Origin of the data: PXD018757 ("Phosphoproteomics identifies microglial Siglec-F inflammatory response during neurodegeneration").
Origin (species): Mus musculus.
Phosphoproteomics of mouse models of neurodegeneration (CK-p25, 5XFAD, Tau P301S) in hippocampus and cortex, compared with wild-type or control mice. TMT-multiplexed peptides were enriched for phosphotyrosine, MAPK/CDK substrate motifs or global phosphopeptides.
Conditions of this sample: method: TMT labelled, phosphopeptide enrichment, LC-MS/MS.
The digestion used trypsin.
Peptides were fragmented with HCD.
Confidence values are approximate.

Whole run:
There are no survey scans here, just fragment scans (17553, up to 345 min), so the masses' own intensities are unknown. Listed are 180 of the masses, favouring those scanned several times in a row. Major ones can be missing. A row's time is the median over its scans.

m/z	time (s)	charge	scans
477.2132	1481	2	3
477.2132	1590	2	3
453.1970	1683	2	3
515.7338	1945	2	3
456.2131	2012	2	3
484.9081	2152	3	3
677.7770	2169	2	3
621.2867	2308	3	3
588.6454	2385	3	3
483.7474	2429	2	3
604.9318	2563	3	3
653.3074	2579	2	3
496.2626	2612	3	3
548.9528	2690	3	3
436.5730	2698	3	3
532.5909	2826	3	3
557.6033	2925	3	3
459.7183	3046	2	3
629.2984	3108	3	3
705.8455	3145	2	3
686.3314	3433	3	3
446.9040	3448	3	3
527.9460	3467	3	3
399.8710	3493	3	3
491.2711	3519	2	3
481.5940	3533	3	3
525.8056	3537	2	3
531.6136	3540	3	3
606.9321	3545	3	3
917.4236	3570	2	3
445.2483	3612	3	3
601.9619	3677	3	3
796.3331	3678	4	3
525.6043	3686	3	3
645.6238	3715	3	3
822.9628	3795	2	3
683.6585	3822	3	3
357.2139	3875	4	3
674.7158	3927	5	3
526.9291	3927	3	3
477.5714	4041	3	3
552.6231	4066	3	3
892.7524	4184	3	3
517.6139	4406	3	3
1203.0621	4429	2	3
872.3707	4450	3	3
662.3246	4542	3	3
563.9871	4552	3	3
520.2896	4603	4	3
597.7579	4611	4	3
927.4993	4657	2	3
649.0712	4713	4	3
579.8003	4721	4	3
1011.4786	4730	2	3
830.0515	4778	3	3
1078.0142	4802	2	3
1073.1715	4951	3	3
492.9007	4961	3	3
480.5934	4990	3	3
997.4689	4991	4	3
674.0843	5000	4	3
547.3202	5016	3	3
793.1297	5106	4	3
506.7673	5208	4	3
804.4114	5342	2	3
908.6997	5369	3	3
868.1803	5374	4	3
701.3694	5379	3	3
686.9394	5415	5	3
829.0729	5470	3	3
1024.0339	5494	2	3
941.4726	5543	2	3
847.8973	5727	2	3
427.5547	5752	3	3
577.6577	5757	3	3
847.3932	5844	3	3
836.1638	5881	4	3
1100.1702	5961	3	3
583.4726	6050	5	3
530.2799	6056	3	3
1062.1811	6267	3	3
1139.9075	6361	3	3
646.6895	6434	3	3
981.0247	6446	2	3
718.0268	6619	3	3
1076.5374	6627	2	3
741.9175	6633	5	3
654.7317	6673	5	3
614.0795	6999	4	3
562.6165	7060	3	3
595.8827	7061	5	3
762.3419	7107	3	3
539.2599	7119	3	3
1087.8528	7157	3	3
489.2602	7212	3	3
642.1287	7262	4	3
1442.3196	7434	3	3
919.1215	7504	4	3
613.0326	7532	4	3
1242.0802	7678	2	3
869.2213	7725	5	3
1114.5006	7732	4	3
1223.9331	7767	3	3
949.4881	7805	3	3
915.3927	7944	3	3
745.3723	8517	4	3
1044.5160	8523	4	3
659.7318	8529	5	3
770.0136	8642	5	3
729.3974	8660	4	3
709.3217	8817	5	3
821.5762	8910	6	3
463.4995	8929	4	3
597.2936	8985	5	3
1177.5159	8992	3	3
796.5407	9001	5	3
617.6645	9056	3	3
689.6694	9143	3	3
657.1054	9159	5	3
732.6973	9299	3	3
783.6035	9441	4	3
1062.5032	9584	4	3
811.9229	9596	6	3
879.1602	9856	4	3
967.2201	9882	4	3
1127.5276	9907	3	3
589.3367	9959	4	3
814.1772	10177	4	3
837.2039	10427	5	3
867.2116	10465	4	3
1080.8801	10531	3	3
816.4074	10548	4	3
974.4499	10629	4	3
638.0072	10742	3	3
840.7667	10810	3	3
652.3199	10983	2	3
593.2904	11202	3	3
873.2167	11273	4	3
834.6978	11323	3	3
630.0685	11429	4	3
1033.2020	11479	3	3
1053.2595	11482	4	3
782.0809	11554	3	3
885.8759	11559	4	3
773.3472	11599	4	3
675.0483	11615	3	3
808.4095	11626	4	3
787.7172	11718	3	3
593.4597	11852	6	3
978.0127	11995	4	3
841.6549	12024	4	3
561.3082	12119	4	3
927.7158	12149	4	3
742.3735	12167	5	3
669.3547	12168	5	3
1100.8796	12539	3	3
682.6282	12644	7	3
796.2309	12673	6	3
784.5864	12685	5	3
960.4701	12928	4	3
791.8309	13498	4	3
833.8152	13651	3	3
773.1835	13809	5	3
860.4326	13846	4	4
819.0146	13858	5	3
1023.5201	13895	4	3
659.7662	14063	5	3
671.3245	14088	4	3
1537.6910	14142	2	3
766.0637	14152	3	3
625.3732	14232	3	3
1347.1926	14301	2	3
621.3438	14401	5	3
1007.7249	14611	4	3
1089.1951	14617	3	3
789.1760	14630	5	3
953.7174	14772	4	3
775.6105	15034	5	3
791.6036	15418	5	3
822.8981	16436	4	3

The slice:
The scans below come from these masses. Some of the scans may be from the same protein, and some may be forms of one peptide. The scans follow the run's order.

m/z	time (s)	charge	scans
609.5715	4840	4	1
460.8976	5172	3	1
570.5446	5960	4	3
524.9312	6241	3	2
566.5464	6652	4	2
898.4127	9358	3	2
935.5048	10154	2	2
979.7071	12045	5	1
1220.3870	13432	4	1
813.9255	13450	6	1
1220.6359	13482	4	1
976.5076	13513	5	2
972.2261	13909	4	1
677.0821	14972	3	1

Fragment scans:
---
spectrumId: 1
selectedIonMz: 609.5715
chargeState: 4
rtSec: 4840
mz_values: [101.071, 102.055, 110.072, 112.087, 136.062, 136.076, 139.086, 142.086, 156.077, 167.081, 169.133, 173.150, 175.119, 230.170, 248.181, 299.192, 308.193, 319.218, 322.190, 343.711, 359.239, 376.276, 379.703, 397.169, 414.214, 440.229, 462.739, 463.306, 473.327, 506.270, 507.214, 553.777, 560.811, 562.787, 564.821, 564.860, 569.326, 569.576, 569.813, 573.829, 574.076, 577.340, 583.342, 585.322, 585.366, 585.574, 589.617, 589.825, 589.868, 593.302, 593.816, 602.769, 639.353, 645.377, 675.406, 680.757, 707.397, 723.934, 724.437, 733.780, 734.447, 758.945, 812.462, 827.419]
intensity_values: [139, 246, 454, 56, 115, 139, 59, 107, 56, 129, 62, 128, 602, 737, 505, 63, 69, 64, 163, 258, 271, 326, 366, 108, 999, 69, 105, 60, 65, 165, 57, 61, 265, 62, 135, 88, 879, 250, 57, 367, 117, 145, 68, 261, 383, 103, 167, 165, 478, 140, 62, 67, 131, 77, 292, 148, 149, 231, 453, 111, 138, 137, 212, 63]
Best hit: [+229.1629]-REQDS[+79.9663]PPM[+15.9949]K[+229.1629]PGALDAIR
Probability correct: 0.99
Protein: Reticulon-1 (Rtn1, Q8K0T0)
Fragment assignments:
| m/z | ion |
|---|---|
| 101.07 | immonium Q |
| 102.06 | immonium E |
| 112.09 | immonium R-NH3 |
| 175.12 | y1 |
| 230.17 | tag ion |
| 322.19 | b3++ |
| 359.24 | y3 |
| 379.70 | b4++ |
| 414.21 | b5-H3PO4++ |
| 462.74 | b6-H3PO4++ |
| 585.37 | y9++ |
| 812.46 | y8 |
| 827.42 | b5-H3PO4 |

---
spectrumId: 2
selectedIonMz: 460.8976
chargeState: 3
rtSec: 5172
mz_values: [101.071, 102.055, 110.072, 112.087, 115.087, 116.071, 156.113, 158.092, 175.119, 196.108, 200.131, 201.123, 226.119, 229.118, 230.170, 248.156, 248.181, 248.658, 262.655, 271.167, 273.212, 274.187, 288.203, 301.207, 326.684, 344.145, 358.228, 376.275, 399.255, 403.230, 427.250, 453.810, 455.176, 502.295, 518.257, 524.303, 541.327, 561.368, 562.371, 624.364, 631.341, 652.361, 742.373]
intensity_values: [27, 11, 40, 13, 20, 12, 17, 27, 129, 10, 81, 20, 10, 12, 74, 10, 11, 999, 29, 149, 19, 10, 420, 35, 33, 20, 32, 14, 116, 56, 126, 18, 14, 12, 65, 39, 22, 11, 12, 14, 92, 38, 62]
Best hit: [+229.1629]-AGS[+79.9663]PQLDDIR
Probability correct: 0.99
Protein: Translation initiation factor eIF2B subunit epsilon (Eif2b5, Q8CHW4)
Fragment assignments:
| m/z | ion |
|---|---|
| 101.07 | immonium Q |
| 112.09 | immonium R-NH3 |
| 158.09 | y1-NH3 |
| 175.12 | y1 |
| 230.17 | tag ion |
| 273.21 | a1 |
| 288.20 | y2 |
| 301.21 | b1 |
| 344.15 | int. LDD |
| 358.23 | b2 |
| 403.23 | y3 |
| 427.25 | b3-H3PO4 |
| 518.26 | y4 |
| 524.30 | b4-H3PO4 |
| 631.34 | y5 |
| 652.36 | b5-H3PO4 |
| 742.37 | y6-NH3 |

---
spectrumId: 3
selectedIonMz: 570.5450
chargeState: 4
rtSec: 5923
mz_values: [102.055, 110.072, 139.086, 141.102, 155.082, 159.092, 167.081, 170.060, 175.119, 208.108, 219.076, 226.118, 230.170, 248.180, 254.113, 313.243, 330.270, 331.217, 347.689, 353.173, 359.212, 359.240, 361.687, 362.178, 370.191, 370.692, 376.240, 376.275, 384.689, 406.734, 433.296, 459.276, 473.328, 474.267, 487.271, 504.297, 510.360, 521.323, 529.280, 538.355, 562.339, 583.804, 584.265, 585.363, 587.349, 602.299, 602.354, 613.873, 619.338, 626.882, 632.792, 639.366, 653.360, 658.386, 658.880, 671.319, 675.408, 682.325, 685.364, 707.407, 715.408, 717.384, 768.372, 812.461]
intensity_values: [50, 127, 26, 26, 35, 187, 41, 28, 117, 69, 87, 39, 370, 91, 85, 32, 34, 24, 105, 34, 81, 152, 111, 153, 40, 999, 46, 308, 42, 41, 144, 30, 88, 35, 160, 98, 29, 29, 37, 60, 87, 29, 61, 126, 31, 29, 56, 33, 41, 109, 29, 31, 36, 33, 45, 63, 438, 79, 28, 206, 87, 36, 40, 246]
Compared with scan 1, this peptide measures about 156.11 Da lighter. The peaks in common include that scan's y1, y3, y8 and y9++.
Best hit: [+229.1629]-EQDS[+79.9663]PPM[+15.9949]K[+229.1629]PGALDAIR
Probability correct: 0.99
Protein: Reticulon-1 (Rtn1, Q8K0T0)
Fragment assignments:
| m/z | ion |
|---|---|
| 102.06 | immonium E |
| 175.12 | y1 |
| 226.12 | int. PGA |
| 230.17 | tag ion |
| 331.22 | a1 |
| 359.21 | b1 |
| 359.24 | y3 |
| 406.73 | y8++ |
| 459.28 | a2 |
| 474.27 | y4 |
| 487.27 | b2 |
| 585.36 | y9++ |
| 587.35 | y5 |
| 602.30 | b3 |
| 602.35 | int. PM[+15.9949]K[+229.1629] |
| 626.88 | y10-CH4SO++ |
| 658.39 | y6 |
| 658.88 | y10++ |
| 671.32 | b4-H3PO4 |
| 675.41 | y11-CH4SO++ |
| 685.36 | b8-H3PO4++ |
| 707.41 | y11++ |
| 715.41 | y7 |
| 768.37 | b5-H3PO4 |
| 812.46 | y8 |

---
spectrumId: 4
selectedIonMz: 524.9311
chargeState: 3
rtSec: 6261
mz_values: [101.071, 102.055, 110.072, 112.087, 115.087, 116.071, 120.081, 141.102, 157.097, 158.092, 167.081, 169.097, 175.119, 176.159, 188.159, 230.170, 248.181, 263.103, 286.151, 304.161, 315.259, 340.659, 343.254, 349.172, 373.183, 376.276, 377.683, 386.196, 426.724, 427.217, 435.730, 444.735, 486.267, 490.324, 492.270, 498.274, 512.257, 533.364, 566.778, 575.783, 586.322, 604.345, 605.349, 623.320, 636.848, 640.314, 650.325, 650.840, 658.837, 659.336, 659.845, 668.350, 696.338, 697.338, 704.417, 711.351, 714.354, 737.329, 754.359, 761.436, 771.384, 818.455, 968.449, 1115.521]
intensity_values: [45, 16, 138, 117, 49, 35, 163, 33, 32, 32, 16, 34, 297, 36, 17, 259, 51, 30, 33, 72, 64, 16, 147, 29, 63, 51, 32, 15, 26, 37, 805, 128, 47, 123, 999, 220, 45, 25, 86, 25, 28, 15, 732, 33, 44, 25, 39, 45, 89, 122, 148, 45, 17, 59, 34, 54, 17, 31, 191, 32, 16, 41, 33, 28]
Best hit: [+229.1629]-LFDVGGQRS[+79.9663]ER
Probability correct: 0.99
Protein: Guanine nucleotide-binding protein G(o) subunit alpha (Gnao1, P18872)
Fragment assignments:
| m/z | ion |
|---|---|
| 101.07 | immonium Q |
| 102.06 | immonium E |
| 112.09 | immonium R-NH3 |
| 120.08 | immonium F |
| 157.10 | int. VG |
| 158.09 | y1-NH3 |
| 175.12 | y1 |
| 230.17 | tag ion |
| 263.10 | int. FD |
| 286.15 | y2-H2O |
| 304.16 | y2 |
| 315.26 | a1 |
| 343.25 | b1 |
| 373.18 | y3-H3PO4 |
| 386.20 | y7-H3PO4++ |
| 435.73 | y8-H3PO4++ |
| 490.32 | b2 |
| 492.27 | p-H3PO4+++ |
| 566.78 | y10-H3PO4++ |
| 586.32 | b9-H3PO4++ |
| 605.35 | b3 |
| 650.84 | b10-H3PO4++ |
| 704.42 | b4 |
| 761.44 | b5 |
| 771.38 | y7-H3PO4 |
| 818.46 | b6 |

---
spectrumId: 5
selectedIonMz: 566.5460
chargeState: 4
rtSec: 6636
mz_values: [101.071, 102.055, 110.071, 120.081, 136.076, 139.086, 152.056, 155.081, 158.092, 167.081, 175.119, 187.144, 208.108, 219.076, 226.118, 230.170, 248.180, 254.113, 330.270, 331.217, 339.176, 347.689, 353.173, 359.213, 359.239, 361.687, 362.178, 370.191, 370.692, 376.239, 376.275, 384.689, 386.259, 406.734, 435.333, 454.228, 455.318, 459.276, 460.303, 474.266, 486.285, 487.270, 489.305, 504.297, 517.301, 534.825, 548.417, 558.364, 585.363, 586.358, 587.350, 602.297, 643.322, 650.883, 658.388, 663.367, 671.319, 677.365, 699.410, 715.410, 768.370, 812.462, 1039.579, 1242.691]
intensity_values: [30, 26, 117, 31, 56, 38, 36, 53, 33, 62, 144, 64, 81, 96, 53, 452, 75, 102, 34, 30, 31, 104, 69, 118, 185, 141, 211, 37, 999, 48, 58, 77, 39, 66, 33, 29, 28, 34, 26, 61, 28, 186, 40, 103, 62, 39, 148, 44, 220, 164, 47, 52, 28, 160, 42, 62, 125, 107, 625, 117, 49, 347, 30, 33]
Relative to scan 3, this peptide measures about 16.00 Da lighter. Shared peaks include that scan's y3, y4, y5, y6, y7, y8, y8++ and y9++. Shifted by that mass, divided by the ion's charge: scan 3's y10++ to 650.88, y11++ to 699.41.
Best hit: [+229.1629]-EQDS[+79.9663]PPMK[+229.1629]PGALDAIR
Probability correct: 0.99
Protein: Reticulon-1 (Rtn1, Q8K0T0)
Fragment assignments:
| m/z | ion |
|---|---|
| 101.07 | immonium Q |
| 102.06 | immonium E |
| 155.08 | int. PG |
| 158.09 | y1-NH3 |
| 175.12 | y1 |
| 226.12 | int. PGA |
| 230.17 | tag ion |
| 331.22 | a1 |
| 359.21 | b1 |
| 359.24 | y3 |
| 406.73 | y8++ |
| 454.23 | int. PGALD |
| 455.32 | int. K[+229.1629]P |
| 459.28 | a2 |
| 474.27 | y4 |
| 487.27 | b2 |
| 489.31 | int. MK[+229.1629] |
| 585.36 | y9++ |
| 586.36 | int. PMK[+229.1629] |
| 587.35 | y5 |
| 602.30 | b3 |
| 650.88 | y10++ |
| 658.39 | y6 |
| 671.32 | b4-H3PO4 |
| 677.37 | b8-H3PO4++ |
| 699.41 | y11++ |
| 715.41 | y7 |
| 768.37 | b5-H3PO4 |
| 812.46 | y8 |

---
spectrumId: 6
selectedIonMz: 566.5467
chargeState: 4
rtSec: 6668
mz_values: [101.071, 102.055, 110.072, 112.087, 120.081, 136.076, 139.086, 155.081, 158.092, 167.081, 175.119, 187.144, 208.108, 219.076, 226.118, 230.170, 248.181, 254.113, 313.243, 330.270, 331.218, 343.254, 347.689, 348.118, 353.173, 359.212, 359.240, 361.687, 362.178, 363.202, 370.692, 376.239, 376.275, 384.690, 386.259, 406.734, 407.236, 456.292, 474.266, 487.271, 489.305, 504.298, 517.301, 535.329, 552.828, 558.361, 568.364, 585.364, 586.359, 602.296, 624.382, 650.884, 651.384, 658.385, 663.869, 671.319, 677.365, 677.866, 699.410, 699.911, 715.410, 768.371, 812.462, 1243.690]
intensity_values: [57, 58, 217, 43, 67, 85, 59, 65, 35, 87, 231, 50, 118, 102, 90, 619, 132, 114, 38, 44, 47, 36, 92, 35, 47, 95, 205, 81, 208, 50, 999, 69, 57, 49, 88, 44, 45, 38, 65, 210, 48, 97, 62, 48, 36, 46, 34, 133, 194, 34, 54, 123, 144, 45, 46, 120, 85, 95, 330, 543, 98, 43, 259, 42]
Same precursor as scan 5. Shared peaks include scan 5's y4, y6, y7, y8, y8++, y9++, y10++ and y11++.
Best hit: [+229.1629]-EQDS[+79.9663]PPMK[+229.1629]PGALDAIR
Probability correct: 0.99
Protein: Reticulon-1 (Rtn1, Q8K0T0)
Fragment assignments:
| m/z | ion |
|---|---|
| 101.07 | immonium Q |
| 102.06 | immonium E |
| 112.09 | immonium R-NH3 |
| 158.09 | y1-NH3 |
| 175.12 | y1 |
| 226.12 | int. PGA |
| 230.17 | tag ion |
| 331.22 | a1 |
| 359.21 | b1 |
| 359.24 | y3 |
| 406.73 | y8++ |
| 407.24 | y8++ isotope |
| 474.27 | y4 |
| 487.27 | b2 |
| 585.36 | y9++ |
| 586.36 | int. PMK[+229.1629] |
| 602.30 | b3 |
| 650.88 | y10++ |
| 651.38 | y10++ isotope |
| 658.39 | y6 |
| 671.32 | b4-H3PO4 |
| 677.37 | b8-H3PO4++ |
| 677.87 | b8-H3PO4++ isotope |
| 699.41 | y11++ |
| 699.91 | y11++ isotope |
| 715.41 | y7 |
| 768.37 | b5-H3PO4 |
| 812.46 | y8 |

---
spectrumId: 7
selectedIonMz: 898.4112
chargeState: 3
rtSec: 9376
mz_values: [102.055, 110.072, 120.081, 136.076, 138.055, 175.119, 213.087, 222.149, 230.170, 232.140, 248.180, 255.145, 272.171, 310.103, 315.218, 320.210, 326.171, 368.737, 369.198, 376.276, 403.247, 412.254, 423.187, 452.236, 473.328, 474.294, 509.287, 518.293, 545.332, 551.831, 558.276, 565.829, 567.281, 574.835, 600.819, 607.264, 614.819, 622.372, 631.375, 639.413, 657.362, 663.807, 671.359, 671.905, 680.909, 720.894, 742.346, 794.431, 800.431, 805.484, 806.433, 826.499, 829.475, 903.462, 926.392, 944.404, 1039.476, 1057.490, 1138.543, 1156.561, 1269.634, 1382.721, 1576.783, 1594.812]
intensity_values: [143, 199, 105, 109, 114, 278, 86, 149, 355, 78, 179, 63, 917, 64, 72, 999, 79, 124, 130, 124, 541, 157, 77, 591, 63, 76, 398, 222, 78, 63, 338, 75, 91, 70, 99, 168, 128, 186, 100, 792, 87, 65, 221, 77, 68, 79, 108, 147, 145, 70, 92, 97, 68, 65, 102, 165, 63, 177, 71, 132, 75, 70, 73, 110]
Best hit: [+229.1629]-GRLT[+79.9663]PS[+79.9663]PDIIVLSDNEASS[+79.9663]PR
Probability correct: 0.90
Also possible: [+229.1629]-GRLT[+79.9663]PS[+79.9663]PDIIVLSDNEAS[+79.9663]SPR (prob. 0.05)
Protein: Transcriptional repressor p66-beta (Gatad2b, Q8VHR5)
Fragment assignments for the first candidate:
| m/z | ion |
|---|---|
| 102.06 | immonium E |
| 175.12 | y1 |
| 213.09 | int. PD |
| 222.15 | b2++ |
| 230.17 | tag ion |
| 255.15 | y2-NH3 |
| 272.17 | y2 |
| 320.21 | b4-H3PO4++ |
| 326.17 | int. PDI |
| 368.74 | b5-H3PO4++ |
| 369.20 | b4++ |
| 452.24 | b6-H3PO4++ |
| 558.28 | b8-H3PO4++ |
| 607.26 | b8++ |
| 614.82 | b9-H3PO4++ |
| 639.41 | b4-H3PO4 |
| 663.81 | b9++ |
| 671.36 | b10-H3PO4++ |
| 720.89 | b11-H3PO4++ |
| 742.35 | y7-H3PO4 |
| 903.46 | b6-H3PO4 |
| 944.40 | y9-H3PO4 |
| 1057.49 | y10-H3PO4 |
| 1156.56 | y11-H3PO4 |
| 1269.63 | y12-H3PO4 |
| 1382.72 | y13-H3PO4 |
| 1594.81 | y15-H3PO4 |

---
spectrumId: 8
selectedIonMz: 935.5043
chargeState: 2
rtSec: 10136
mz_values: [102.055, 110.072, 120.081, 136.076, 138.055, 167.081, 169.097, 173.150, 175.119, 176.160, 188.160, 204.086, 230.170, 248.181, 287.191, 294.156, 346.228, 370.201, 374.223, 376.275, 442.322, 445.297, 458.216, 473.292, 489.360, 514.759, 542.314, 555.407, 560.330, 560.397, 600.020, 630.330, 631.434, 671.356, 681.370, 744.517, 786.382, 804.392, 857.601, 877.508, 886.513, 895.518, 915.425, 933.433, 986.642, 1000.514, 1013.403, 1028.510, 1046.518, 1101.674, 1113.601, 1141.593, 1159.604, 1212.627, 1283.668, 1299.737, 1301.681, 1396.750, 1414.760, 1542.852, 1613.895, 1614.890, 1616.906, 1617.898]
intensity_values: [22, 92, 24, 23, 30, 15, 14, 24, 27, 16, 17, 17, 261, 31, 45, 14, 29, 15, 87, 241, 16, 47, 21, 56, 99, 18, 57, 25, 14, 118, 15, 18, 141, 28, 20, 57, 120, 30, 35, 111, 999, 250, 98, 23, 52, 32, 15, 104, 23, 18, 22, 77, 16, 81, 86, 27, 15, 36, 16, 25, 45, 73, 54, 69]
Best hit: [+229.1629]-GSVS[+79.9663]EDELIAAIK[+229.1629]
Probability correct: 0.99
Protein: Reticulon-1 (Rtn1, Q8K0T0)
Fragment assignments:
| m/z | ion |
|---|---|
| 102.06 | immonium E |
| 230.17 | tag ion |
| 287.19 | b1 |
| 346.23 | a2 |
| 374.22 | b2 |
| 376.28 | y1 |
| 445.30 | a3 |
| 473.29 | b3 |
| 489.36 | y2 |
| 542.31 | b4-H3PO4 |
| 560.40 | y3 |
| 631.43 | y4 |
| 671.36 | b5-H3PO4 |
| 744.52 | y5 |
| 786.38 | b6-H3PO4 |
| 857.60 | y6 |
| 886.51 | p-H3PO4++ |
| 915.43 | b7-H3PO4 |
| 986.64 | y7 |
| 1013.40 | b7 |
| 1028.51 | b8-H3PO4 |
| 1101.67 | y8 |
| 1141.59 | b9-H3PO4 |
| 1212.63 | b10-H3PO4 |
| 1283.67 | b11-H3PO4 |
| 1299.74 | y10-H3PO4 |
| 1396.75 | b12-H3PO4 |

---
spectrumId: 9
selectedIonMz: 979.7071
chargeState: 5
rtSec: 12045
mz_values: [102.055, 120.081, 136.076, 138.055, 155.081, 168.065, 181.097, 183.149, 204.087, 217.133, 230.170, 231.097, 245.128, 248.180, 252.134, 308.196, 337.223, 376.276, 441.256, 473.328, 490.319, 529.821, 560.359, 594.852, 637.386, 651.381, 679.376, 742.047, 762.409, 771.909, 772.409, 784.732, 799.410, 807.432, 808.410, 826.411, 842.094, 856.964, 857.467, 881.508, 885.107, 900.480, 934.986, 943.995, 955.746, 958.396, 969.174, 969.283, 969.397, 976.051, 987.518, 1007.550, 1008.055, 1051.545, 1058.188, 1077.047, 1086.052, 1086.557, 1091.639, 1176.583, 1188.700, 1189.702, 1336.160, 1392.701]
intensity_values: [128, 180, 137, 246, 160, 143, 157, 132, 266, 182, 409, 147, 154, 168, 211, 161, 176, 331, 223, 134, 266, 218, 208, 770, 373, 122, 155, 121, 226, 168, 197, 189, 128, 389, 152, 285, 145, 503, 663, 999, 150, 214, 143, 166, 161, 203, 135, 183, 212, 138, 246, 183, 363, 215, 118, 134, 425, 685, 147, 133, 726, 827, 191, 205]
Best hit: [+229.1629]-SQQQK[+229.1629]PEEEAVSSSQS[+79.9663]PTATEIPGPLGSGLM[+15.9949]PPLPFFNK[+229.1629]
Probability correct: 0.75
Protein: Reticulon-1 (Rtn1, Q8K0T0), if the peptide is right
Fragment assignments:
| m/z | ion |
|---|---|
| 102.06 | immonium E |
| 120.08 | immonium F |
| 155.08 | int. PG |
| 217.13 | int. PF-CO |
| 230.17 | tag ion |
| 231.10 | int. TE |
| 245.13 | int. PF |
| 252.13 | int. PGP |
| 308.20 | int. PPL |
| 376.28 | y1 |
| 441.26 | y5++ |
| 490.32 | y2 |
| 529.82 | b5++ |
| 594.85 | y8++ |
| 637.39 | y3 |
| 771.91 | b9++ |
| 772.41 | b9++ isotope |
| 807.43 | b10++ |
| 856.96 | b11++ |
| 857.47 | b11++ isotope |
| 881.51 | y5 |
| 900.48 | b12++ |
| 934.99 | b13-H2O++ |
| 944.00 | b13++ |
| 987.52 | b14++ |
| 1007.55 | y17++ |
| 1008.06 | y17++ isotope |
| 1051.55 | b15++ |
| 1086.05 | b16-H3PO4++ |
| 1086.56 | b16-H3PO4++ isotope |
| 1091.64 | y7 |
| 1188.70 | y8 |
| 1189.70 | y8 isotope |

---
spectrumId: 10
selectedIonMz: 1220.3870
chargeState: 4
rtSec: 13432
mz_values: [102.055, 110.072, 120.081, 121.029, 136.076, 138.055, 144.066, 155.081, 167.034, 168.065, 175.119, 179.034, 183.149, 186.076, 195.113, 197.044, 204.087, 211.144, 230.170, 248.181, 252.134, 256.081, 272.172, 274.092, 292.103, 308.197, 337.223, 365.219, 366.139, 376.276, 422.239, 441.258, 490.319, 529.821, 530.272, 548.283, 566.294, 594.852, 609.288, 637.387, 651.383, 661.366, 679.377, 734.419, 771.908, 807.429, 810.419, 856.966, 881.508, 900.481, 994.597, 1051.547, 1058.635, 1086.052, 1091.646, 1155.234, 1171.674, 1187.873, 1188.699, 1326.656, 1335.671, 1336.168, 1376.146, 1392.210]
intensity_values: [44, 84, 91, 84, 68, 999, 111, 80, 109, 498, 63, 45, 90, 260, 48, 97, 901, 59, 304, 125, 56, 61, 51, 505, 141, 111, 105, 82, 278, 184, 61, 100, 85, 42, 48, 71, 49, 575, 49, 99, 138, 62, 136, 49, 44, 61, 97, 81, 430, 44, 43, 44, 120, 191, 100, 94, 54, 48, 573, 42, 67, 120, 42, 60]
Best hit: [+229.1629]-SQQQK[+229.1629]PEEEAVSSSQS[+79.9663]PTATEIPGPLGSGLMPPLPFFNK[+229.1629]
Probability correct: 0.65
Also possible: [+229.1629]-SQQQK[+229.1629]PEEEAVSSS[+79.9663]QSPTATEIPGPLGSGLMPPLPFFNK[+229.1629] (prob. 0.10); [+229.1629]-SQQQK[+229.1629]PEEEAVSS[+79.9663]SQSPTATEIPGPLGSGLMPPLPFFNK[+229.1629] (prob. 0.05)
Protein: Reticulon-1 (Rtn1, Q8K0T0)
Fragment assignments for the first candidate:
| m/z | ion |
|---|---|
| 102.06 | immonium E |
| 120.08 | immonium F |
| 230.17 | tag ion |
| 252.13 | int. PGP |
| 308.20 | int. PPL |
| 365.22 | int. IPGP |
| 376.28 | y1 |
| 422.24 | int. PGPLG |
| 441.26 | y5++ |
| 490.32 | y2 |
| 529.82 | b5++ |
| 594.85 | y8++ |
| 637.39 | y3 |
| 771.91 | b9++ |
| 807.43 | b10++ |
| 856.97 | b11++ |
| 881.51 | y5 |
| 900.48 | b12++ |
| 994.60 | y6 |
| 1051.55 | b15++ |
| 1058.64 | b5 |
| 1086.05 | b16-H3PO4++ |
| 1091.65 | y7 |
| 1171.67 | y8-NH3 |
| 1188.70 | y8 |
| 1335.67 | b21-H3PO4++ |
| 1336.17 | b21-H3PO4++ isotope |
| 1376.15 | b21-NH3++ |
| 1392.21 | b22-H3PO4++ |

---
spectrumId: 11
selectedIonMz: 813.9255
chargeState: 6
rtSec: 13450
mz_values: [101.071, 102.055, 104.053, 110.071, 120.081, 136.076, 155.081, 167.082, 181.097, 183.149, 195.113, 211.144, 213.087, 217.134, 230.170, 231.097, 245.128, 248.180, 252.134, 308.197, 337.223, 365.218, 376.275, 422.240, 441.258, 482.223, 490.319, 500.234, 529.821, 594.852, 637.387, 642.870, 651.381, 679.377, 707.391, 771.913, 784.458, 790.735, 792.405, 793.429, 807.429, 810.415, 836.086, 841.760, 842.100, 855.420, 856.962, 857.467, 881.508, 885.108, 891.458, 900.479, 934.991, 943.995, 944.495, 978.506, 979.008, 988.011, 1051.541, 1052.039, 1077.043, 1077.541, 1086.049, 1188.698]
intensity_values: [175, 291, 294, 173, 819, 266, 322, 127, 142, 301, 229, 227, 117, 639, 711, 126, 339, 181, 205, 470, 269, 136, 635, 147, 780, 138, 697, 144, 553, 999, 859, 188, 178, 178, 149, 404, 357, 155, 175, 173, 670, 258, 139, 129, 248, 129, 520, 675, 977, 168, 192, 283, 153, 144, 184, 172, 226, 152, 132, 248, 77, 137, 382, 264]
Best hit: [+229.1629]-SQQQK[+229.1629]PEEEAVSSSQS[+79.9663]PTATEIPGPLGSGLMPPLPFFNK[+229.1629]
Probability correct: 0.55
Also possible: [+229.1629]-SQQQK[+229.1629]PEEEAVSSS[+79.9663]QSPTATEIPGPLGSGLMPPLPFFNK[+229.1629] (prob. 0.15); [+229.1629]-SQQQK[+229.1629]PEEEAVSS[+79.9663]SQSPTATEIPGPLGSGLMPPLPFFNK[+229.1629] (prob. 0.05)
Protein: Reticulon-1 (Rtn1, Q8K0T0), if the peptide is right
Fragment assignments for the first candidate:
| m/z | ion |
|---|---|
| 101.07 | immonium Q |
| 102.06 | immonium E |
| 104.05 | immonium M |
| 120.08 | immonium F |
| 155.08 | int. PG |
| 183.15 | int. IP-CO |
| 195.11 | int. PP |
| 211.14 | int. IP |
| 213.09 | int. TE-H2O |
| 217.13 | int. PF-CO |
| 230.17 | tag ion |
| 231.10 | int. TE |
| 245.13 | int. PF |
| 252.13 | int. PGP |
| 308.20 | int. PPL |
| 365.22 | int. IPGP |
| 376.28 | y1 |
| 422.24 | int. PGPLG |
| 441.26 | y5++ |
| 490.32 | y2 |
| 500.23 | int. PTATE |
| 529.82 | b5++ |
| 594.85 | y8++ |
| 637.39 | y3 |
| 642.87 | b7++ |
| 707.39 | b8++ |
| 771.91 | b9++ |
| 784.46 | y4 |
| 807.43 | b10++ |
| 856.96 | b11++ |
| 857.47 | b11++ isotope |
| 881.51 | y5 |
| 900.48 | b12++ |
| 934.99 | b13-H2O++ |
| 944.00 | b13++ |
| 944.50 | b13++ isotope |
| 978.51 | b14-H2O++ |
| 979.01 | b14-NH3++ |
| 1051.54 | b15++ |
| 1052.04 | b15++ isotope |
| 1086.05 | b16-H3PO4++ |
| 1188.70 | y8 |

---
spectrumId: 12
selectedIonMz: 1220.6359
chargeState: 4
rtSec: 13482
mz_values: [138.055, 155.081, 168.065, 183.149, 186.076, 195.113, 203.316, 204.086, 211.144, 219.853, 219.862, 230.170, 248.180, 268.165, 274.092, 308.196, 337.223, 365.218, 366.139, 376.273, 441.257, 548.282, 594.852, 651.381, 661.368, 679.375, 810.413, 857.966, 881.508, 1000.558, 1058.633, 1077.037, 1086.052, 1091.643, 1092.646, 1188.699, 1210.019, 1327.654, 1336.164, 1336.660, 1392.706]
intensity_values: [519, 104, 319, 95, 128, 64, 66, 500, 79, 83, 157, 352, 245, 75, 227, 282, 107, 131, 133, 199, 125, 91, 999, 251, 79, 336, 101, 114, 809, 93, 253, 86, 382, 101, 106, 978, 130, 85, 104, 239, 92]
Best hit: [+229.1629]-SQQQK[+229.1629]PEEEAVSSSQS[+79.9663]PTATEIPGPLGSGLMPPLPFFNK[+229.1629] with an M+1 precursor
Probability correct: 0.20
Also possible: [+229.1629]-SQQQK[+229.1629]PEEEAVS[+79.9663]SSQSPTATEIPGPLGSGLMPPLPFFNK[+229.1629] with an M+1 precursor (prob. 0.10); [+229.1629]-SQQQK[+229.1629]PEEEAVSS[+79.9663]SQSPTATEIPGPLGSGLMPPLPFFNK[+229.1629] with an M+1 precursor (prob. 0.10); [+229.1629]-SQQQK[+229.1629]PEEEAVSSS[+79.9663]QSPTATEIPGPLGSGLMPPLPFFNK[+229.1629] with an M+1 precursor (prob. 0.10)
Protein: Reticulon-1 (Rtn1, Q8K0T0), if the peptide is right
Fragment assignments for the first candidate:
| m/z | ion |
|---|---|
| 155.08 | int. PG |
| 183.15 | int. IP-CO |
| 195.11 | int. PP |
| 211.14 | int. IP |
| 230.17 | tag ion |
| 268.17 | int. IPG |
| 308.20 | int. PPL |
| 365.22 | int. IPGP |
| 376.27 | y1 |
| 441.26 | y5++ |
| 594.85 | y8++ |
| 881.51 | y5 |
| 1058.63 | b5 |
| 1086.05 | b16-H3PO4++ |
| 1091.64 | y7 |
| 1092.65 | y7 isotope |
| 1188.70 | y8 |

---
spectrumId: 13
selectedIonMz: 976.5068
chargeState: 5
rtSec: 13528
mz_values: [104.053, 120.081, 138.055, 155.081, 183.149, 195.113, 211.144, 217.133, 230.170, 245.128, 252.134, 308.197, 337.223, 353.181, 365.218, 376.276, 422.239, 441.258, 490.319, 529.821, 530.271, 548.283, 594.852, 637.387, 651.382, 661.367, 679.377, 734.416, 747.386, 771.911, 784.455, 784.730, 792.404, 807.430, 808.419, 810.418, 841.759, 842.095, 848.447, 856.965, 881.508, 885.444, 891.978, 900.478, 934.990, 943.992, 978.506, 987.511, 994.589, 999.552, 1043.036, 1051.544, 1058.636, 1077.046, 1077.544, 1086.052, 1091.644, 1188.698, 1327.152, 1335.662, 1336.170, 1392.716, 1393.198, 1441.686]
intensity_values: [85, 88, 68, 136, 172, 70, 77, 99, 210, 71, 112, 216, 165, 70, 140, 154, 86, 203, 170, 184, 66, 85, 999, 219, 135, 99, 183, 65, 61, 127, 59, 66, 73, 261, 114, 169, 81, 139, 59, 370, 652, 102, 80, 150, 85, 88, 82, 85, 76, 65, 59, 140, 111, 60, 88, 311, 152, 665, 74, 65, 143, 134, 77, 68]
Best hit: [+229.1629]-SQQQK[+229.1629]PEEEAVSSSQS[+79.9663]PTATEIPGPLGSGLMPPLPFFNK[+229.1629]
Probability correct: 0.80
Also possible: [+229.1629]-SQQQK[+229.1629]PEEEAVSSS[+79.9663]QSPTATEIPGPLGSGLMPPLPFFNK[+229.1629] (prob. 0.05)
Protein: Reticulon-1 (Rtn1, Q8K0T0)
Fragment assignments for the first candidate:
| m/z | ion |
|---|---|
| 104.05 | immonium M |
| 120.08 | immonium F |
| 155.08 | int. PG |
| 183.15 | int. IP-CO |
| 195.11 | int. PP |
| 211.14 | int. IP |
| 217.13 | int. PF-CO |
| 230.17 | tag ion |
| 245.13 | int. PF |
| 252.13 | int. PGP |
| 308.20 | int. PPL |
| 365.22 | int. IPGP |
| 376.28 | y1 |
| 422.24 | int. PGPLG |
| 441.26 | y5++ |
| 490.32 | y2 |
| 529.82 | b5++ |
| 594.85 | y8++ |
| 637.39 | y3 |
| 771.91 | b9++ |
| 784.46 | y4 |
| 807.43 | b10++ |
| 848.45 | b11-NH3++ |
| 856.97 | b11++ |
| 881.51 | y5 |
| 900.48 | b12++ |
| 934.99 | b13-H2O++ |
| 943.99 | b13++ |
| 978.51 | b14-H2O++ |
| 987.51 | b14++ |
| 994.59 | y6 |
| 999.55 | y17++ |
| 1043.04 | b15-NH3++ |
| 1051.54 | b15++ |
| 1058.64 | b5 |
| 1086.05 | b16-H3PO4++ |
| 1091.64 | y7 |
| 1188.70 | y8 |
| 1335.66 | b21-H3PO4++ |
| 1336.17 | b21-H3PO4++ isotope |

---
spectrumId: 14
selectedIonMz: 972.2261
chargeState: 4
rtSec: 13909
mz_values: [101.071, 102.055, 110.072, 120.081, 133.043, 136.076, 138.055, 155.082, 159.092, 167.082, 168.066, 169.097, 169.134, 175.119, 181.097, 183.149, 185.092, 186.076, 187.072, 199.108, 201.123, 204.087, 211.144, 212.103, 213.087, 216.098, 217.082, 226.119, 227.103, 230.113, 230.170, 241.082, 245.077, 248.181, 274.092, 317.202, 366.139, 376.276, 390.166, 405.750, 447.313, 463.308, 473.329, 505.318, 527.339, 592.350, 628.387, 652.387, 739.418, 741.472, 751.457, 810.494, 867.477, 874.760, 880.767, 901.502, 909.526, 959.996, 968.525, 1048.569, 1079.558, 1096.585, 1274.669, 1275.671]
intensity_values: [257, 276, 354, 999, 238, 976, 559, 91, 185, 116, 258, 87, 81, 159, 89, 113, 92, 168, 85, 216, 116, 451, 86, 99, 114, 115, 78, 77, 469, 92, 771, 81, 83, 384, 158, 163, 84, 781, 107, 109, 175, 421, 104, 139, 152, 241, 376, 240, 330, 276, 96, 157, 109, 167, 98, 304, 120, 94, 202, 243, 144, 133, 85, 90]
Best hit: [+229.1629]-SPLTIC[+57.0215]FPEYPGSNTYEDAAAYIQTQFESK[+229.1629]
Probability correct: 0.90
Protein: Guanine nucleotide-binding protein G(o) subunit alpha (Gnao1, P18872)
Fragment assignments:
| m/z | ion |
|---|---|
| 101.07 | immonium Q |
| 102.06 | immonium E |
| 120.08 | immonium F |
| 133.04 | immonium C(cam) |
| 136.08 | immonium Y |
| 155.08 | int. PG |
| 183.15 | int. PL-CO |
| 187.07 | int. DA |
| 199.11 | int. PE-CO |
| 211.14 | int. PL |
| 212.10 | int. QT-H2O |
| 216.10 | int. NT |
| 217.08 | int. ES |
| 227.10 | int. PE |
| 230.11 | int. QT |
| 230.17 | tag ion |
| 245.08 | int. ED |
| 317.20 | b1 |
| 376.28 | y1 |
| 390.17 | int. PEY |
| 463.31 | y2 |
| 527.34 | b3 |
| 592.35 | y3 |
| 628.39 | b4 |
| 739.42 | y4 |
| 741.47 | b5 |
| 867.48 | y5 |
| 901.50 | b6 |
| 968.53 | y6 |
| 1048.57 | b7 |
| 1079.56 | y7-NH3 |
| 1096.59 | y7 |
| 1274.67 | b9 |
| 1275.67 | b9 isotope |

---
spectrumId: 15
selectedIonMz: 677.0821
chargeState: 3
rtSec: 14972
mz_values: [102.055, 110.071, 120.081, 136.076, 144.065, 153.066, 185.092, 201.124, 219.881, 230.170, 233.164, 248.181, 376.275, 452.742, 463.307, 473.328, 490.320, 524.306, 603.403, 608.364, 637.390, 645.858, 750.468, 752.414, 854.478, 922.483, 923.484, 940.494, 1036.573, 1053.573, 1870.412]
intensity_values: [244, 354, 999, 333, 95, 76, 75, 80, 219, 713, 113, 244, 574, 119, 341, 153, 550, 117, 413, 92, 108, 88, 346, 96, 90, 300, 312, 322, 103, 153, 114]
Best hit: [+229.1629]-FFIDTSIILFLNK[+229.1629]
Probability correct: 0.99
Protein: Guanine nucleotide-binding protein G(o) subunit alpha (Gnao1, P18872)
Fragment assignments:
| m/z | ion |
|---|---|
| 120.08 | immonium F |
| 201.12 | int. SI |
| 230.17 | tag ion |
| 376.28 | y1 |
| 490.32 | y2 |
| 524.31 | b2 |
| 603.40 | y3 |
| 637.39 | b3 |
| 750.47 | y4 |
| 752.41 | b4 |
| 922.48 | b6-H2O |
| 923.48 | b6-H2O isotope |
| 940.49 | b6 |
| 1053.57 | b7 |

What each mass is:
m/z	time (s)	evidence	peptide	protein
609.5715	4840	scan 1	[+229.1629]-REQDS[+79.9663]PPM[+15.9949]K[+229.1629]PGALDAIR	Rtn1
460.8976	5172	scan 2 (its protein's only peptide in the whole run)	[+229.1629]-AGS[+79.9663]PQLDDIR	Eif2b5 (rests on one peptide)
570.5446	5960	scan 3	[+229.1629]-EQDS[+79.9663]PPM[+15.9949]K[+229.1629]PGALDAIR	Rtn1
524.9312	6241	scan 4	[+229.1629]-LFDVGGQRS[+79.9663]ER	Gnao1
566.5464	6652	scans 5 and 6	[+229.1629]-EQDS[+79.9663]PPMK[+229.1629]PGALDAIR	Rtn1
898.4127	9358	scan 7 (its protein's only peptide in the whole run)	[+229.1629]-GRLT[+79.9663]PS[+79.9663]PDIIVLSDNEASS[+79.9663]PR (site uncertain)	Gatad2b (rests on one peptide)
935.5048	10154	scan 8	[+229.1629]-GSVS[+79.9663]EDELIAAIK[+229.1629]	Rtn1
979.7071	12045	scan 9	[+229.1629]-SQQQK[+229.1629]PEEEAVSSSQS[+79.9663]PTATEIPGPLGSGLM[+15.9949]PPLPFFNK[+229.1629] (uncertain)	Rtn1, if the peptide is right
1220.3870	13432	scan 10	[+229.1629]-SQQQK[+229.1629]PEEEAVSSSQS[+79.9663]PTATEIPGPLGSGLMPPLPFFNK[+229.1629] (site uncertain)	Rtn1
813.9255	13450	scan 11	[+229.1629]-SQQQK[+229.1629]PEEEAVSSSQS[+79.9663]PTATEIPGPLGSGLMPPLPFFNK[+229.1629] (uncertain)	Rtn1, if the peptide is right
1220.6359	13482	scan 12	[+229.1629]-SQQQK[+229.1629]PEEEAVSSSQS[+79.9663]PTATEIPGPLGSGLMPPLPFFNK[+229.1629] with an M+1 precursor (only a guess)	Rtn1, if the peptide is right
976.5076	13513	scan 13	[+229.1629]-SQQQK[+229.1629]PEEEAVSSSQS[+79.9663]PTATEIPGPLGSGLMPPLPFFNK[+229.1629] (site uncertain)	Rtn1
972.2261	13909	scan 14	[+229.1629]-SPLTIC[+57.0215]FPEYPGSNTYEDAAAYIQTQFESK[+229.1629]	Gnao1
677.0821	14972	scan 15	[+229.1629]-FFIDTSIILFLNK[+229.1629]	Gnao1

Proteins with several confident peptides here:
- Scans 1, 3, 5, 6, 8, 10 and 13: 4 peptides of Reticulon-1 (Rtn1, Q8K0T0). These scans cover residues 349-361, 483-499 and 552-590 of its 780 residues. Scans 9, 11 and 12 may belong here too.
- Scans 4, 14 and 15: 3 peptides of Guanine nucleotide-binding protein G(o) subunit alpha (Gnao1, P18872). These scans cover residues 199-209, 259-271 and 282-311 of its 354 residues.